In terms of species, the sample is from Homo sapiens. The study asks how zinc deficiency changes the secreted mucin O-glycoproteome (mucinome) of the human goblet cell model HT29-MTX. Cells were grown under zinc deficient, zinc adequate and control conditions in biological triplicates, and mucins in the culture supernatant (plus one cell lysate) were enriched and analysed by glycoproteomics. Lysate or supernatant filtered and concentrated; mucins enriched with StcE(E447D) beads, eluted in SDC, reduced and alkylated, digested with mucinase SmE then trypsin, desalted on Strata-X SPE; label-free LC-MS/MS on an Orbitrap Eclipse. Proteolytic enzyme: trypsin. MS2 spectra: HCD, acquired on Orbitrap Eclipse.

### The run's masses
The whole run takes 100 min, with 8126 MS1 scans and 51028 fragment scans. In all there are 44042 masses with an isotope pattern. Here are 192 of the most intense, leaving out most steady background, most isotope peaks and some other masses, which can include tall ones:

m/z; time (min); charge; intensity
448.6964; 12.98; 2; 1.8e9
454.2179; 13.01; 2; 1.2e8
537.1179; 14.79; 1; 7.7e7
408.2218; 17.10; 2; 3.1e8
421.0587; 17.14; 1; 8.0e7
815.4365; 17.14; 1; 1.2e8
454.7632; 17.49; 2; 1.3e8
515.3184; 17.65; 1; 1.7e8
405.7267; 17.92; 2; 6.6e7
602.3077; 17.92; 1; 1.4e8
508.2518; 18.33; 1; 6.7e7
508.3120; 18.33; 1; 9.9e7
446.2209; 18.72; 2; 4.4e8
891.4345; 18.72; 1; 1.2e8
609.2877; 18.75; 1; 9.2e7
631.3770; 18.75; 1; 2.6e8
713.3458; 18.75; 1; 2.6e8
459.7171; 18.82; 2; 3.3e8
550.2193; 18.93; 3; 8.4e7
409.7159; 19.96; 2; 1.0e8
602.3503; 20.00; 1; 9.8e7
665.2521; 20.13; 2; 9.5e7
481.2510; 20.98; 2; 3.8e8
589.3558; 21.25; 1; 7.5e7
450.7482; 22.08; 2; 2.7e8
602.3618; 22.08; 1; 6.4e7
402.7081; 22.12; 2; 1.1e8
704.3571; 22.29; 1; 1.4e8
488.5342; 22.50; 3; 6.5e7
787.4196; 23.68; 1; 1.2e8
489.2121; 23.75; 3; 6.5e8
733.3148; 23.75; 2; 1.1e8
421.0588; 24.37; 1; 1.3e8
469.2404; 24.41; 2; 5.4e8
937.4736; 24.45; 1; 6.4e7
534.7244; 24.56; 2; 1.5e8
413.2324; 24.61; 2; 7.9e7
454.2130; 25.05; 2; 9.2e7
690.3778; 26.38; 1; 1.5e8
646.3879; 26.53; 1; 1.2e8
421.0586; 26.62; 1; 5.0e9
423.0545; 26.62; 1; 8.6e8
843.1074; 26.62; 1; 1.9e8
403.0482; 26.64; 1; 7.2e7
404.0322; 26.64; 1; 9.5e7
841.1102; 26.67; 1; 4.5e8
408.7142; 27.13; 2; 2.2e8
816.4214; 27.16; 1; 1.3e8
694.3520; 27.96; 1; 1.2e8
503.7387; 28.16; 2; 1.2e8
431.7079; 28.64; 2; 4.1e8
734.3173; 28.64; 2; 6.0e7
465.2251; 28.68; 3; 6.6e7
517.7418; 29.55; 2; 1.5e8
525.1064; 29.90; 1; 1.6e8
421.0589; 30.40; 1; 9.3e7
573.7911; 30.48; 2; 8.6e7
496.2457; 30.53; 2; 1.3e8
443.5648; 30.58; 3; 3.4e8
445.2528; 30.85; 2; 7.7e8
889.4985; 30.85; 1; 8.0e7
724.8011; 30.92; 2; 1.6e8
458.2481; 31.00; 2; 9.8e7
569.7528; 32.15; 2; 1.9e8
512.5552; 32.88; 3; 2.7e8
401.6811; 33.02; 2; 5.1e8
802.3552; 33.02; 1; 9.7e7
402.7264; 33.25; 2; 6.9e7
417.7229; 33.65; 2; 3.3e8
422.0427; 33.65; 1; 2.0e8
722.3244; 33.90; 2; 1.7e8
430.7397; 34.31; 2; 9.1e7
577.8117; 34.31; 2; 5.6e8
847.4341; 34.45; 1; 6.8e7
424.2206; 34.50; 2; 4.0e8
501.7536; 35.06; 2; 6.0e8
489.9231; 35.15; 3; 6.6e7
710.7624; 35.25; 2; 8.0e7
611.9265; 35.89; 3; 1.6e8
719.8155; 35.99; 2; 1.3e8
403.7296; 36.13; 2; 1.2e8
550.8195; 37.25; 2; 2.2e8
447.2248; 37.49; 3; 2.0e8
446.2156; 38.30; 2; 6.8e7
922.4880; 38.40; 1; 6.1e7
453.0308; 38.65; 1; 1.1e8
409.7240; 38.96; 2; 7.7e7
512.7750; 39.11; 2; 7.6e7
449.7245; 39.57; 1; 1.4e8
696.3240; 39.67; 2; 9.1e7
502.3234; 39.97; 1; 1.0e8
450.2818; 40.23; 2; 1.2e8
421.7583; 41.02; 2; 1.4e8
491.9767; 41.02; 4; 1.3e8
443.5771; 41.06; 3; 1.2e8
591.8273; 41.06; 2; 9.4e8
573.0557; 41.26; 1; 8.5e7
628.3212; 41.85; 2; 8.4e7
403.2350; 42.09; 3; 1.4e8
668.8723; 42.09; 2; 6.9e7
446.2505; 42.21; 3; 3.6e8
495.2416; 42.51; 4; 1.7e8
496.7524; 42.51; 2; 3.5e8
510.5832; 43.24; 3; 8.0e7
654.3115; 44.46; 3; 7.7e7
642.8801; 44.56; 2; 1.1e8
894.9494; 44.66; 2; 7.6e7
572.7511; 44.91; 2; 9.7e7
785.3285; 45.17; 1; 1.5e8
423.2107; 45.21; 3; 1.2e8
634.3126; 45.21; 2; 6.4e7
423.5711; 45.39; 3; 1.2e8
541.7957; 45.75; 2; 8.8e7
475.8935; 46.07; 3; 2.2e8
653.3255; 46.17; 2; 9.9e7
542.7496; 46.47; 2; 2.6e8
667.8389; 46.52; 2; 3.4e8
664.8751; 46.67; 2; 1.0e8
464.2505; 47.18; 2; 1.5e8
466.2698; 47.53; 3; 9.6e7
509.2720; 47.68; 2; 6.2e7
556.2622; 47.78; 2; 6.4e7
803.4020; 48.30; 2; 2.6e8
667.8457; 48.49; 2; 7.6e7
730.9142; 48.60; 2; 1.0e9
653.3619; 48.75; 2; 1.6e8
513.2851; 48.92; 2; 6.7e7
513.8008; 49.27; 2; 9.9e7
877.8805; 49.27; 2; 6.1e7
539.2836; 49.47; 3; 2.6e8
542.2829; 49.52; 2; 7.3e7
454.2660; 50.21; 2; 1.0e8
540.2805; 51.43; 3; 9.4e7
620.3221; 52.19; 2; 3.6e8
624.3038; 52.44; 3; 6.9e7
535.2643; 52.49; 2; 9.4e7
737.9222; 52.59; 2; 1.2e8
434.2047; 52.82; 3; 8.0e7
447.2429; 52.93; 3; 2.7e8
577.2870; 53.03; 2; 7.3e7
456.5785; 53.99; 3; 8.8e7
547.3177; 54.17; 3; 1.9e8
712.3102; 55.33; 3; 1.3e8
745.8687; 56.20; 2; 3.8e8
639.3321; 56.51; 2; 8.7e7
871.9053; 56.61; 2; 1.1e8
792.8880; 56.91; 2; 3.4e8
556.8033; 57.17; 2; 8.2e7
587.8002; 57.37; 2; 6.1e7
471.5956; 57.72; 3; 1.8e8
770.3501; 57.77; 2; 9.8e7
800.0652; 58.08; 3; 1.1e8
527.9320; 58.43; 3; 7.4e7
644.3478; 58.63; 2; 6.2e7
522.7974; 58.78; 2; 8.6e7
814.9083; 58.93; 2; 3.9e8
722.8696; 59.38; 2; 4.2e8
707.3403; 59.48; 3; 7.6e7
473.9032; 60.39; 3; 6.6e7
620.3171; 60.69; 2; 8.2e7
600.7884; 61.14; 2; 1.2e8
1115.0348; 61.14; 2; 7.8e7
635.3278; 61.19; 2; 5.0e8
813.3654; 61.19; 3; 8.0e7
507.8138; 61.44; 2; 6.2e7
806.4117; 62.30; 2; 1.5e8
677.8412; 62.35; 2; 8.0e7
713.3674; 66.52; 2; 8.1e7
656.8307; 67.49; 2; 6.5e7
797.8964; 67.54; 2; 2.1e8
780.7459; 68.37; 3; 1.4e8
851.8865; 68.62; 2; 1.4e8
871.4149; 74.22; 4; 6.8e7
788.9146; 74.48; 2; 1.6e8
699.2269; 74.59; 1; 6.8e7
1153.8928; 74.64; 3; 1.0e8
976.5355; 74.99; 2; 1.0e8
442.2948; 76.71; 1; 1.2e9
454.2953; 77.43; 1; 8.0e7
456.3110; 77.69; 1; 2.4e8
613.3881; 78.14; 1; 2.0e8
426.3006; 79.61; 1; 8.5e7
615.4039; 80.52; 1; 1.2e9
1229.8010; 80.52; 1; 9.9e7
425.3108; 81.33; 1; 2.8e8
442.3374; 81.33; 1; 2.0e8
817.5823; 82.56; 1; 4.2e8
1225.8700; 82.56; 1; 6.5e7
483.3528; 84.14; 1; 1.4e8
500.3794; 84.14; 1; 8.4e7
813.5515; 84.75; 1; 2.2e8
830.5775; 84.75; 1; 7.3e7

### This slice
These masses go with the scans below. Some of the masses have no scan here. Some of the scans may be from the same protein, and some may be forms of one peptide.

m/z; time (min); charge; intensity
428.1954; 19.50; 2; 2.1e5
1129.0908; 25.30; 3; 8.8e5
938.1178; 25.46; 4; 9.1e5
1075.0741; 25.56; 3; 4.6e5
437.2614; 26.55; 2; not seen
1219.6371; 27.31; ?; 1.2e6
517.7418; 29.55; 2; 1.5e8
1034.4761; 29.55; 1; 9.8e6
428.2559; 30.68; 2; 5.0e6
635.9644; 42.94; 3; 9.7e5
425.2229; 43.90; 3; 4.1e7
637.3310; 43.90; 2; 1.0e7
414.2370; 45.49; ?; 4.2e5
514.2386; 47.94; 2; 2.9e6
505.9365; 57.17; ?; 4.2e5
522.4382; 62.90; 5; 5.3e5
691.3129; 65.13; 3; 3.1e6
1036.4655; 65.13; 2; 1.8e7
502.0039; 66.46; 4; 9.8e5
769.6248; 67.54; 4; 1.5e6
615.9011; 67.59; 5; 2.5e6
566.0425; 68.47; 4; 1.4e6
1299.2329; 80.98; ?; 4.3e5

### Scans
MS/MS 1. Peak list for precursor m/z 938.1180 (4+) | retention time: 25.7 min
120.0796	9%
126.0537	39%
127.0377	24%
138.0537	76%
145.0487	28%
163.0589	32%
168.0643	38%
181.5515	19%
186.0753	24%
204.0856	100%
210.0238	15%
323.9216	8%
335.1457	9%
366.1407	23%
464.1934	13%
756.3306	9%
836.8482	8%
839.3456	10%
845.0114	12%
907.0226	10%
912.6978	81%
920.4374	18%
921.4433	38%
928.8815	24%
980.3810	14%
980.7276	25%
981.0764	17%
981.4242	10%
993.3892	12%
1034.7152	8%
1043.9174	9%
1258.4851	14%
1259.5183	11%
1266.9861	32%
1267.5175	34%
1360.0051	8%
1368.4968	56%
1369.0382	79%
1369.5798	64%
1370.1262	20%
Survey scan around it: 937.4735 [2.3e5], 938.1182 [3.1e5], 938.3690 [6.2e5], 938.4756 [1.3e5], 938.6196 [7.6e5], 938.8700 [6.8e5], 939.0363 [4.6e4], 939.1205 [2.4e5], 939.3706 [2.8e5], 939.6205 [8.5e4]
Peak identities:
204.0856: HexNAc
912.6978: Y1+++
138.0537: HexNAc fragment
168.0643: HexNAc-2H2O
186.0753: HexNAc-H2O
928.8815: y15++
366.1407: HexHexNAc
980.3810: Y2+++
464.1934: y3
845.0114: Y0+++
993.3892: y16++
756.3306: y12++
1043.9174: y17++
120.0796: Imm-F
335.1457: y2
Rank 1: FAN(+1216.42)NTEGQC(+57.02)GTC(+57.02)TNDRKDEC(+57.02)R [90%]
Source protein: Mucin-5AC (MUC5AC, P98088)

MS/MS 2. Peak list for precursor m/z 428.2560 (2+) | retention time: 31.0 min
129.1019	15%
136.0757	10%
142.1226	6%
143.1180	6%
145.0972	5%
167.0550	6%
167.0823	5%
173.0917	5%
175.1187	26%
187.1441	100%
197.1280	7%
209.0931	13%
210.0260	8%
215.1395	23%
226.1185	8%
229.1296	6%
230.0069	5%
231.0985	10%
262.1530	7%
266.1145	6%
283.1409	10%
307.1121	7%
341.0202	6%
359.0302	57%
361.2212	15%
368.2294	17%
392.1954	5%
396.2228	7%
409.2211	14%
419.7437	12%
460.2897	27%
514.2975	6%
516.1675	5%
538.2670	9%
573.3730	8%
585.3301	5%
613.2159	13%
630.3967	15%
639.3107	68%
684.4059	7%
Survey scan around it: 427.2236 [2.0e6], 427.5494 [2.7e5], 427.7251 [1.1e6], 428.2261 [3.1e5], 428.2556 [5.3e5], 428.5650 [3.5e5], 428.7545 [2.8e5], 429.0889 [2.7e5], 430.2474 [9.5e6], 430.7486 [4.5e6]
Peak identities:
460.2897: y4
175.1187: y1
368.2294: a4
361.2212: y3
630.3967: y6
209.0931: b2-NH3
419.7437: prec-NH3++
283.1409: b3
226.1185: b2
573.3730: y5
262.1530: y2
396.2228: b4
266.1145: b3-NH3
Rank 1: KN(-17.03)GIVVSR [75%]; another sequence or form [25%]
Source protein: Mucin-5AC (MUC5AC, P98088), if the peptide is right

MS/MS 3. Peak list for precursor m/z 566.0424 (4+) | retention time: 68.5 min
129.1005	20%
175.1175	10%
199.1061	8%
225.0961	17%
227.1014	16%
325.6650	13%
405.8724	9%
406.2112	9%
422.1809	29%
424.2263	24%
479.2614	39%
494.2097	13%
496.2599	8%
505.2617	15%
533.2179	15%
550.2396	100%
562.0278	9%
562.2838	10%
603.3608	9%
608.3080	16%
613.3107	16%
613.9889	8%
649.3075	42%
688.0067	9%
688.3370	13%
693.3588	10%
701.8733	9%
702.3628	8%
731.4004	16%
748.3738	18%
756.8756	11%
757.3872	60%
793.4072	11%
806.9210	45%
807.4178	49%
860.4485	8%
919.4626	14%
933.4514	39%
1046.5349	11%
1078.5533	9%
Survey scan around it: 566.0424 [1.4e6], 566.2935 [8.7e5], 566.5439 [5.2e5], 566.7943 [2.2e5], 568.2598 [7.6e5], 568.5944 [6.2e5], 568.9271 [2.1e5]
Peak identities:
550.2396: y4
757.3872: b14++
807.4178: b15++ isotope
806.9210: b15++
649.3075: y5
933.4514: y8
422.1809: y3
424.2263: b4
748.3738: y6
225.0961: SH internal
608.3080: b11++
227.1014: PE internal
613.3107: y16+++
505.2617: b14+++
533.2179: y4-NH3
919.4626: y16++
325.6650: b6++
688.3370: y18+++ isotope
1046.5349: y9
756.8756: y13++
693.3588: b13++
175.1175: y1
688.0067: y18+++
1078.5533: b10
405.8724: b11+++
199.1061: PE-CO internal
613.9889: b17+++
Rank 1: AKSHPEVSIEHLGQVVQC(+57.02)SR [99%]
Source protein: Mucin-5AC (MUC5AC, P98088)

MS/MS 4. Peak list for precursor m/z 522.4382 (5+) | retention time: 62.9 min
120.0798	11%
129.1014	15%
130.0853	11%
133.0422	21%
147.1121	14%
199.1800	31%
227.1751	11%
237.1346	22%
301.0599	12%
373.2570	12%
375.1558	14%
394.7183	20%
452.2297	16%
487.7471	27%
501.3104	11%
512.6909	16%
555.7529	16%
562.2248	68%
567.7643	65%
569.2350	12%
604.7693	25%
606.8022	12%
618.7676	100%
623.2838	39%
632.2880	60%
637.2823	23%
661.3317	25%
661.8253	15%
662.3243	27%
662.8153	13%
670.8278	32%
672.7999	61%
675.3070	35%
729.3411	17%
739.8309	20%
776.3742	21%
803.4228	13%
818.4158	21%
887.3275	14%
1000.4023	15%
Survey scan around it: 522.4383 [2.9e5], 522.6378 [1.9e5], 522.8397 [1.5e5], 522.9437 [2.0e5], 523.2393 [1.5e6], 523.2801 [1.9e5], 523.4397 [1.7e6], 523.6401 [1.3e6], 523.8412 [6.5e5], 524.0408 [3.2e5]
Peak identities:
672.7999: b11++
637.2823: b10++
776.3742: y6
133.0422: Imm-C(cam)
729.3411: b12++
555.7529: b9++
373.2570: y3
501.3104: y4
Rank 1: HRDLAGHC(+57.02)YYALC(+57.02)SQDC(+57.02)QVVR [90%]
Source protein: Mucin-5AC (MUC5AC, P98088)

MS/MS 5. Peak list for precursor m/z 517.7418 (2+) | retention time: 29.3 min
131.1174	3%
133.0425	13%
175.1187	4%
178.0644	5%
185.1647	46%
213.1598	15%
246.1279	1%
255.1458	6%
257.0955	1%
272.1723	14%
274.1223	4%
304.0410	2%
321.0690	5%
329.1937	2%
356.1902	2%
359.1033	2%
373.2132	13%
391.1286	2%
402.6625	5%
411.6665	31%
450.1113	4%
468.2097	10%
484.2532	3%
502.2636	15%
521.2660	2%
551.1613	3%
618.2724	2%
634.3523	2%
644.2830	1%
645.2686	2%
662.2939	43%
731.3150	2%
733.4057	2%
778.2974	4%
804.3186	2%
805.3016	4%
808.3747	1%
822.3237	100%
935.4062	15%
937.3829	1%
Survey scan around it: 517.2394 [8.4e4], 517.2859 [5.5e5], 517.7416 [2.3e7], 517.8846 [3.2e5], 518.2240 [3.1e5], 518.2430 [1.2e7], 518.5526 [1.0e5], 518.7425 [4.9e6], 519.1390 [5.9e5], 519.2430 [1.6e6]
Peak identities:
822.3237: y6
185.1647: a2
662.2939: y5
411.6665: y6++
935.4062: y7
213.1598: b2
502.2636: y4
272.1723: y2
133.0425: Imm-C(cam)
468.2097: y7++
255.1458: y2-NH3
321.0690: C(+57.02)C(+57.02) internal
402.6625: y6-H2O++
274.1223: LC(+57.02) internal
805.3016: y6-NH3
175.1187: y1
450.1113: C(+57.02)C(+57.02)E internal
484.2532: y4-H2O
551.1613: C(+57.02)C(+57.02)ET internal
804.3186: y6-H2O
356.1902: y3-NH3
391.1286: C(+57.02)ET internal
645.2686: y5-NH3
246.1279: LC(+57.02)-CO internal
644.2830: y5-H2O
Rank 1: VLC(+57.02)C(+57.02)ETPR [99%]
Source protein: Mucin-5AC (MUC5AC, P98088)

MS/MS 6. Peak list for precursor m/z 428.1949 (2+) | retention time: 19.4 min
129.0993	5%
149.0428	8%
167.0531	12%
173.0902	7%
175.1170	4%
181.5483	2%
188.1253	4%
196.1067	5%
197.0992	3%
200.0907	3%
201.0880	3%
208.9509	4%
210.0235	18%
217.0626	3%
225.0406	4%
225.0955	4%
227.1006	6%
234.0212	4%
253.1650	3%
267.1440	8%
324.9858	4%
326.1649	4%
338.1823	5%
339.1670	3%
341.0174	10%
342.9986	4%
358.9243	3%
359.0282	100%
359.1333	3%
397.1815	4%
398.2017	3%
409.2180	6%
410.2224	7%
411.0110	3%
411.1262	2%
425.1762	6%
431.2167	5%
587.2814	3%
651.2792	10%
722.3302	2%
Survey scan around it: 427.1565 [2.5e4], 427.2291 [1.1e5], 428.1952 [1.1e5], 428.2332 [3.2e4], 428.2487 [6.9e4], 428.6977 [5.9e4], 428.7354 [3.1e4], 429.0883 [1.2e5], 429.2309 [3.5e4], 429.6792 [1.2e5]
Peak identities:
651.2792: b6
173.0902: a2
425.1762: b4
431.2167: y4
397.1815: a4
201.0880: b2
Rank 1: AESHPEVS [45%]; another sequence or form [55%]
Source protein: Mucin-5AC (MUC5AC, P98088), if the peptide is right

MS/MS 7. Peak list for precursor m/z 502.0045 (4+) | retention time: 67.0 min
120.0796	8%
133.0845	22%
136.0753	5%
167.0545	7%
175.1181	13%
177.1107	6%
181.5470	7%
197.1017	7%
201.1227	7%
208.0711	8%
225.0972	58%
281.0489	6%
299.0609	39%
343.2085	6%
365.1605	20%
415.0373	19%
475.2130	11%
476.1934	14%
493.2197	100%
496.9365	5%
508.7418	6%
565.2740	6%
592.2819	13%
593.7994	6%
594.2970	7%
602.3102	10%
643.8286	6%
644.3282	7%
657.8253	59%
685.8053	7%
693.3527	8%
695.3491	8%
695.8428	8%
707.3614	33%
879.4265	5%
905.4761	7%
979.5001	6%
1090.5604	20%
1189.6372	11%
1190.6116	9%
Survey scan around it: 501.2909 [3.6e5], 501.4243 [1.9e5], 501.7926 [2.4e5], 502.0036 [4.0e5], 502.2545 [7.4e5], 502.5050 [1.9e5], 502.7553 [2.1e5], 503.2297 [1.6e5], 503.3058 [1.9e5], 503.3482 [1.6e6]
Peak identities:
493.2197: y4
657.8253: b12++
225.0972: b2
707.3614: b13++
365.1605: y3
476.1934: y4-NH3
592.2819: y5
175.1181: y1
475.2130: y4-H2O
197.1017: a2
594.2970: y16+++
201.1227: SI internal
593.7994: b11++
508.7418: b9++
879.4265: b8
Rank 1: SHPEVSIEHLGQVVQCSR [99%]
Source protein: Mucin-5AC (MUC5AC, P98088)

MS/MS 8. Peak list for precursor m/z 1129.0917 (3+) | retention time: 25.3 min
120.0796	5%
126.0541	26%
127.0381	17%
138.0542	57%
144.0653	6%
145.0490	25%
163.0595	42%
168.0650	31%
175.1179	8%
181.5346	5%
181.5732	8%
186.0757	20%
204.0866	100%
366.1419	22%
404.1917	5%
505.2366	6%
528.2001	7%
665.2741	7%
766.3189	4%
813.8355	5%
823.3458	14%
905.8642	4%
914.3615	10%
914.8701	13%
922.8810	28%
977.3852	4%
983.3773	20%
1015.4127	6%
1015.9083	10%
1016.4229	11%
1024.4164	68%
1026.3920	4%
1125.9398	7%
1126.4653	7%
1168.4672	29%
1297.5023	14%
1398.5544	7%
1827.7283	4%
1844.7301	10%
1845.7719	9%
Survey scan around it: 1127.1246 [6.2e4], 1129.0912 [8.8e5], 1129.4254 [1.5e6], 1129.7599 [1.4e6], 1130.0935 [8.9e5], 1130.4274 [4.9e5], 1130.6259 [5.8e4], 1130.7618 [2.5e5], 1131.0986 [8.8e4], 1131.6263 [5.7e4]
Peak identities:
204.0866: HexNAc
1024.4164: Y1++
138.0542: HexNAc fragment
168.0650: HexNAc-2H2O
1168.4672: y10
922.8810: Y0++
366.1419: HexHexNAc
186.0757: HexNAc-H2O
983.3773: y8
823.3458: y7
1297.5023: y11
1844.7301: Y0
175.1179: y1
528.2001: Hex2HexNAc
1398.5544: y12
1125.9398: Y2++
665.2741: y5
505.2366: y4
144.0653: HexNAc fragment
120.0796: Imm-F
404.1917: y3
766.3189: y6
Rank 1: FAN(+1540.53)NTEGQC(+57.02)GTC(+57.02)TNDR [90%]
Source protein: Mucin-5AC (MUC5AC, P98088)

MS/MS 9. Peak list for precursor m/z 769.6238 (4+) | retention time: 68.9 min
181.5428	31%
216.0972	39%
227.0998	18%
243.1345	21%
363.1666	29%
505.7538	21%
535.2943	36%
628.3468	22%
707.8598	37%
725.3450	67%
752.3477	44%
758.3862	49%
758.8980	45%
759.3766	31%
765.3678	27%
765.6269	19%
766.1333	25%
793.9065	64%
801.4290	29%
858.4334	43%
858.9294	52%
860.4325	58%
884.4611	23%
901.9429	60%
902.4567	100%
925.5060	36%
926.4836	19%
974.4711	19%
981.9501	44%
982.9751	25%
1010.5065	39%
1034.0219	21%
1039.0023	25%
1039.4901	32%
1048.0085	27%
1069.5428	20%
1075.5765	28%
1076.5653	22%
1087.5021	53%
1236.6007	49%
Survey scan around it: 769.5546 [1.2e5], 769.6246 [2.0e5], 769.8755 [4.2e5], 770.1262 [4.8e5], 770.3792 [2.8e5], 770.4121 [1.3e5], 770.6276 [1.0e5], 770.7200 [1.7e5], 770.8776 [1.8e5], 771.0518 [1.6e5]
Peak identities:
902.4567: b8
725.3450: y19+++
793.9065: y14++
901.9429: y16++
1087.5021: y19++
858.9294: y15++ isotope
758.3862: y13++
981.9501: y17++
858.4334: y15++
707.8598: y12++
801.4290: b7
765.3678: prec-NH3++++
884.4611: b8-H2O
Rank 1: KKGETWATPNC(+57.02)SEATC(+57.02)EGNNVISLRPR [90%]
Source protein: Mucin-5AC (MUC5AC, P98088)

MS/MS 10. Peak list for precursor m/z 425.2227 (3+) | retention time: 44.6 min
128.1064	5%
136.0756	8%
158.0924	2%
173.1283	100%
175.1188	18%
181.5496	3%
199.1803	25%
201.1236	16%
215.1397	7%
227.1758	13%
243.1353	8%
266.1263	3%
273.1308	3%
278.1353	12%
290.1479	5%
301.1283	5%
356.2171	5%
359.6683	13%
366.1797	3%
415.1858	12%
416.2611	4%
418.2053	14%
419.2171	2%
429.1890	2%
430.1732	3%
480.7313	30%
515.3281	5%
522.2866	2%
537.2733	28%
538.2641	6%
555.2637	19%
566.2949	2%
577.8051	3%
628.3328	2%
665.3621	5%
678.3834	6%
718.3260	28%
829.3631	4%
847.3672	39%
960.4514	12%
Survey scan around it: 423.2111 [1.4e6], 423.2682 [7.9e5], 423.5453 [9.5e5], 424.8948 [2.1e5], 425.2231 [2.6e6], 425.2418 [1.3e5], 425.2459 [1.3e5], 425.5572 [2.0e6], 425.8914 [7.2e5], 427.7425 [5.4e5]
Peak identities:
173.1283: a2
847.3672: y6
480.7313: y7++
537.2733: y8++
718.3260: y5
199.1803: II-CO internal
555.2637: y4
175.1188: y1
201.1236: b2
418.2053: y3
227.1758: II internal
359.6683: y5++
415.1858: y6-H2O++
960.4514: y7
278.1353: y4++
243.1353: LE internal
136.0756: Imm-Y
215.1397: LE-CO internal
290.1479: y2
301.1283: YH internal
356.2171: ILE internal
829.3631: y6-H2O
266.1263: HQ internal
430.1732: EYH internal
158.0924: y1-NH3
419.2171: prec-H2O+++
429.1890: YHQ internal
Rank 1: SIILEYHQDR [99%]
Source protein: Mucin-5AC (MUC5AC, P98088)

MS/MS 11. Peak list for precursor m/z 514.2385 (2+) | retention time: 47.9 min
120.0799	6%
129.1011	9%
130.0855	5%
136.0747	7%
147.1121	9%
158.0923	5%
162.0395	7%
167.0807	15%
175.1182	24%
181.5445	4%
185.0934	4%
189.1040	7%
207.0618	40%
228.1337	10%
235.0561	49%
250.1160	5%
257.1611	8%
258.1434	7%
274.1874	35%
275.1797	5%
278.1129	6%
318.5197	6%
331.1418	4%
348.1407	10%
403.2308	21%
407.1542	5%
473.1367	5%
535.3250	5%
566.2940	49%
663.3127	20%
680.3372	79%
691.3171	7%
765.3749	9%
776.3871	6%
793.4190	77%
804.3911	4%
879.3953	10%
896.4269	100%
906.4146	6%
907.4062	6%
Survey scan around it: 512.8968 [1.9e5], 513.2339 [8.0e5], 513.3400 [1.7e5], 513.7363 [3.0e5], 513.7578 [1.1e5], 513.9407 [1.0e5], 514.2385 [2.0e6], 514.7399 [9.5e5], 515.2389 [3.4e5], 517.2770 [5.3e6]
Peak identities:
896.4269: y7
680.3372: y5
793.4190: y6
566.2940: y4
235.0561: b2
207.0618: a2
274.1874: y2
175.1182: y1
403.2308: y3
663.3127: y5-NH3
879.3953: y7-NH3
228.1337: LN internal
348.1407: b3
257.1611: y2-NH3
136.0747: Imm-Y
278.1129: NY internal
776.3871: y6-NH3
158.0923: y1-NH3
250.1160: NY-CO internal
407.1542: NYE internal
331.1418: CLN internal
Rank 1: MCLNYEVR [99%]
Source protein: Mucin-5AC (MUC5AC, P98088)

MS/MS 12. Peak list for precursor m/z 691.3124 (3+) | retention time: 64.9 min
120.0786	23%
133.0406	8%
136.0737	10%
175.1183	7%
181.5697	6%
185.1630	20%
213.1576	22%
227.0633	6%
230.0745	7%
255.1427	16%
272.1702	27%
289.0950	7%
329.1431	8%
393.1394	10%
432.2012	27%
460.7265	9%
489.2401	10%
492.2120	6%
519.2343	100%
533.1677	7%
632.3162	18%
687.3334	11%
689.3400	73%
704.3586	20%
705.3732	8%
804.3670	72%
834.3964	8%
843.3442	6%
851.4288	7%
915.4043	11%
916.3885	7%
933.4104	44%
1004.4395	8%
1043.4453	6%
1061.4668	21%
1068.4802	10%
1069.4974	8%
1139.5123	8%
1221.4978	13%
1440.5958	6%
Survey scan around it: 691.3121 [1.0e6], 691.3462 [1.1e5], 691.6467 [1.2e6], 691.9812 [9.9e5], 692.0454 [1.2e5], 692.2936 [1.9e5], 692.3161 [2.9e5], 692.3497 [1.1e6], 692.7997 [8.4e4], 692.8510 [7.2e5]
Peak identities:
519.2343: y4
689.3400: y6
804.3670: y7
933.4104: y8
432.2012: y3
272.1702: y2
120.0786: Imm-F
213.1576: b2
1061.4668: y10
185.1630: a2
704.3586: b6
632.3162: y5
255.1427: y2-NH3
1221.4978: y11
687.3334: b6-NH3
915.4043: y8-H2O
1068.4802: b9
393.1394: DNY internal
136.0737: Imm-Y
1139.5123: b10
1004.4395: y9
329.1431: VDN internal
834.3964: b7-NH3
175.1183: y1
851.4288: b7
289.0950: C(+57.02)GA internal
916.3885: y8-NH3
230.0745: DN internal
1043.4453: y10-H2O
1440.5958: b13
Rank 1: VLVDNYFC(+57.02)GAEDGLSC(+57.02)PR [99%]
Source protein: Mucin-5AC (MUC5AC, P98088)

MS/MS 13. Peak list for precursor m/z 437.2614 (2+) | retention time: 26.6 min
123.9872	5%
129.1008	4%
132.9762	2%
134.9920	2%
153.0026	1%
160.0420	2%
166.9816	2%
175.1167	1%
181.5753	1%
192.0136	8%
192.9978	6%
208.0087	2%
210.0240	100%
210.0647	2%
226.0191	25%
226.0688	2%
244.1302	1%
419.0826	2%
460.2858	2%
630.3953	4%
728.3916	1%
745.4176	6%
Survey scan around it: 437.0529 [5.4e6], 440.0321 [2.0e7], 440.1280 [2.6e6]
Peak identities:
745.4176: y7
630.3953: y6
460.2858: y4
175.1167: y1
728.3916: y7-NH3
244.1302: b2
Rank 1: KN(+0.98)GIVVSR [85%]; another sequence or form [15%]
Source protein: Mucin-5AC (MUC5AC, P98088)

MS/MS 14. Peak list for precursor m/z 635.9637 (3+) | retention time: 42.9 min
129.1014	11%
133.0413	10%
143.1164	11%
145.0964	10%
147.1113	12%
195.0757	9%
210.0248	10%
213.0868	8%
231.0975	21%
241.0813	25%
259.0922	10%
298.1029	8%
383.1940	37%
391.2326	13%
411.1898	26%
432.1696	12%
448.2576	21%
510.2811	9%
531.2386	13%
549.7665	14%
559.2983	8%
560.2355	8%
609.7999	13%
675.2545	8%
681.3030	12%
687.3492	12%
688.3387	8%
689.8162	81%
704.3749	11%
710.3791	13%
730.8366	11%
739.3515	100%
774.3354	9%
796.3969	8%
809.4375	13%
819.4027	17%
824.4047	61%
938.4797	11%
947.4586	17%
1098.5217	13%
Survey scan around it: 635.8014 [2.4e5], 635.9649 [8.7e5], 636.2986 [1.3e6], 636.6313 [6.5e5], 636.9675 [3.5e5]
Peak identities:
739.3515: y12++
689.8162: y11++
824.4047: y14++
411.1898: b4-H2O
241.0813: b2-H2O
448.2576: y4
231.0975: a2
819.4027: y7
947.4586: y8
531.2386: VC(+57.02)RN(+0.98) internal
609.7999: y10++
391.2326: y3
147.1113: y1
681.3030: y11-NH3++
687.3492: y6-NH3
432.1696: C(+57.02)RN(+0.98) internal
704.3749: y6
730.8366: y12-NH3++
129.1014: y1-H2O
259.0922: b2
298.1029: b3-H2O
559.2983: y5-NH3
Rank 1: EEGLVC(+57.02)RN(+0.98)QDQQGPFK [90%]; EEGLVC(+57.02)RNQ(+0.98)DQQGPFK [5%]
Source protein: Mucin-5AC (MUC5AC, P98088)

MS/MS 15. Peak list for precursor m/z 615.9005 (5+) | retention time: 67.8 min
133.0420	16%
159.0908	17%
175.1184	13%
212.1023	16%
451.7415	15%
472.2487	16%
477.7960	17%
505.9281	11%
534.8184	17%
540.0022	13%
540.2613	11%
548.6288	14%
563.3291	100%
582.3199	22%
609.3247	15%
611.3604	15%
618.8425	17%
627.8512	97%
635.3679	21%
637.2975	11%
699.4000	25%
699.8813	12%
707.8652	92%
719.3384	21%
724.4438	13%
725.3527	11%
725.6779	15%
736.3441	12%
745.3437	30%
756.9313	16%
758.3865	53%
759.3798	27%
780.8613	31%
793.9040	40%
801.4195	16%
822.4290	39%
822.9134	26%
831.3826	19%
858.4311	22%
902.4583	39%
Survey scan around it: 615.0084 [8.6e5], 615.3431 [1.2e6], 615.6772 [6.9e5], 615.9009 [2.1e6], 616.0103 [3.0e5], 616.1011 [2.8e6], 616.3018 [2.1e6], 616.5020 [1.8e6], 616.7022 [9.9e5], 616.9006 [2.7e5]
The same neutral mass as scan 9, in a different charge state. Shared peaks include scan 9's b7, y12++, y13++, y14++, y15++ and y19+++.
Peak identities:
563.3291: y10++
627.8512: y11++
707.8652: y12++
758.3865: y13++
793.9040: y14++
780.8613: b14++
745.3437: b13++
858.4311: y15++
831.3826: b15++
477.7960: y8++
159.0908: Imm-W
534.8184: y9++
618.8425: y11-H2O++
801.4195: b7
212.1023: PN internal
472.2487: y12+++
133.0420: Imm-C(cam)
451.7415: b8++
611.3604: y5-NH3
724.4438: y6-NH3
175.1184: y1
736.3441: b13-H2O++
725.3527: y19+++
637.2975: b11++
505.9281: y13+++
Rank 1: KKGETWATPNC(+57.02)SEATC(+57.02)EGNNVISLRPR [90%]
Source protein: Mucin-5AC (MUC5AC, P98088)

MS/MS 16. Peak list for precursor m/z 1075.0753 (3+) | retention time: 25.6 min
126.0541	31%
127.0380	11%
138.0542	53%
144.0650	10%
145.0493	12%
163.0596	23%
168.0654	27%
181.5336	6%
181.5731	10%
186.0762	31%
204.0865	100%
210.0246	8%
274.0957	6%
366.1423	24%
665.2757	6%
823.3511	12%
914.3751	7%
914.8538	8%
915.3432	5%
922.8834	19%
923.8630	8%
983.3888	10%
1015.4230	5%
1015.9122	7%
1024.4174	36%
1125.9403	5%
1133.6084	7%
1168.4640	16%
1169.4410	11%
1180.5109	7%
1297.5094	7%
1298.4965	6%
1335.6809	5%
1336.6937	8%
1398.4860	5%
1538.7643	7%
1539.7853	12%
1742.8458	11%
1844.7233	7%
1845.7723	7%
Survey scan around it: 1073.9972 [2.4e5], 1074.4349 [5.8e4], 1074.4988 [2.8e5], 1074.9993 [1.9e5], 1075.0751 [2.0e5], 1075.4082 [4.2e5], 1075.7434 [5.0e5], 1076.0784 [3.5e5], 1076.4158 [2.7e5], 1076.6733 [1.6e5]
Peak identities:
204.0865: HexNAc
138.0542: HexNAc fragment
1024.4174: Y1++
186.0762: HexNAc-H2O
168.0654: HexNAc-2H2O
366.1423: HexHexNAc
922.8834: Y0++
1168.4640: y10
823.3511: y7
144.0650: HexNAc fragment
1297.5094: y11
1844.7233: Y0
665.2757: y5
1125.9403: Y2++
Rank 1: FAN(+1378.48)NTEGQC(+57.02)GTC(+57.02)TNDR [90%]
Source protein: Mucin-5AC (MUC5AC, P98088)

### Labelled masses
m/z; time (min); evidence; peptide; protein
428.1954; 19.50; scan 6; AESHPEVS (only a guess); MUC5AC, if the peptide is right
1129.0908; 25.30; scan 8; FAN(+1540.53)NTEGQC(+57.02)GTC(+57.02)TNDR; MUC5AC
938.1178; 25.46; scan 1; FAN(+1216.42)NTEGQC(+57.02)GTC(+57.02)TNDRKDEC(+57.02)R; MUC5AC
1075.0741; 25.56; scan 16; FAN(+1378.48)NTEGQC(+57.02)GTC(+57.02)TNDR; MUC5AC
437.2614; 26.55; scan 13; KN(+0.98)GIVVSR; MUC5AC
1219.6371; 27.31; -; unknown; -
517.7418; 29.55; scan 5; VLC(+57.02)C(+57.02)ETPR; MUC5AC
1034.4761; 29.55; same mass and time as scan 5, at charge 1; VLC(+57.02)C(+57.02)ETPR; MUC5AC
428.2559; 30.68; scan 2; KN(-17.03)GIVVSR (uncertain); MUC5AC, if the peptide is right
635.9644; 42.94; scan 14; EEGLVC(+57.02)RN(+0.98)QDQQGPFK (site uncertain); MUC5AC
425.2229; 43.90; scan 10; SIILEYHQDR; MUC5AC
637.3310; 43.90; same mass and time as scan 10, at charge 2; SIILEYHQDR; MUC5AC
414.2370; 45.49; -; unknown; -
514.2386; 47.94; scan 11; MCLNYEVR; MUC5AC
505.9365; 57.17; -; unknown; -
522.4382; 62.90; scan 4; HRDLAGHC(+57.02)YYALC(+57.02)SQDC(+57.02)QVVR; MUC5AC
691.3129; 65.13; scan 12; VLVDNYFC(+57.02)GAEDGLSC(+57.02)PR; MUC5AC
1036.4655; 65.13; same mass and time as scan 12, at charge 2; VLVDNYFC(+57.02)GAEDGLSC(+57.02)PR; MUC5AC
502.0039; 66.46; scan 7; SHPEVSIEHLGQVVQCSR; MUC5AC
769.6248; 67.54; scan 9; KKGETWATPNC(+57.02)SEATC(+57.02)EGNNVISLRPR; MUC5AC
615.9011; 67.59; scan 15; KKGETWATPNC(+57.02)SEATC(+57.02)EGNNVISLRPR; MUC5AC
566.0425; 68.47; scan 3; AKSHPEVSIEHLGQVVQC(+57.02)SR; MUC5AC
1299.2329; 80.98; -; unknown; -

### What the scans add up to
- Scans 1, 3, 4, 5, 7, 8, 9, 10, 11, 12, 13, 14, 15 and 16: 12 peptides of Mucin-5AC (MUC5AC, P98088). These scans cover residues 1794-1845, 4800-4820, 4860-4886, 4960-4987, 5016-5023 and 5055-5075 of its 5654 residues. Scans 2 and 6 may belong here too.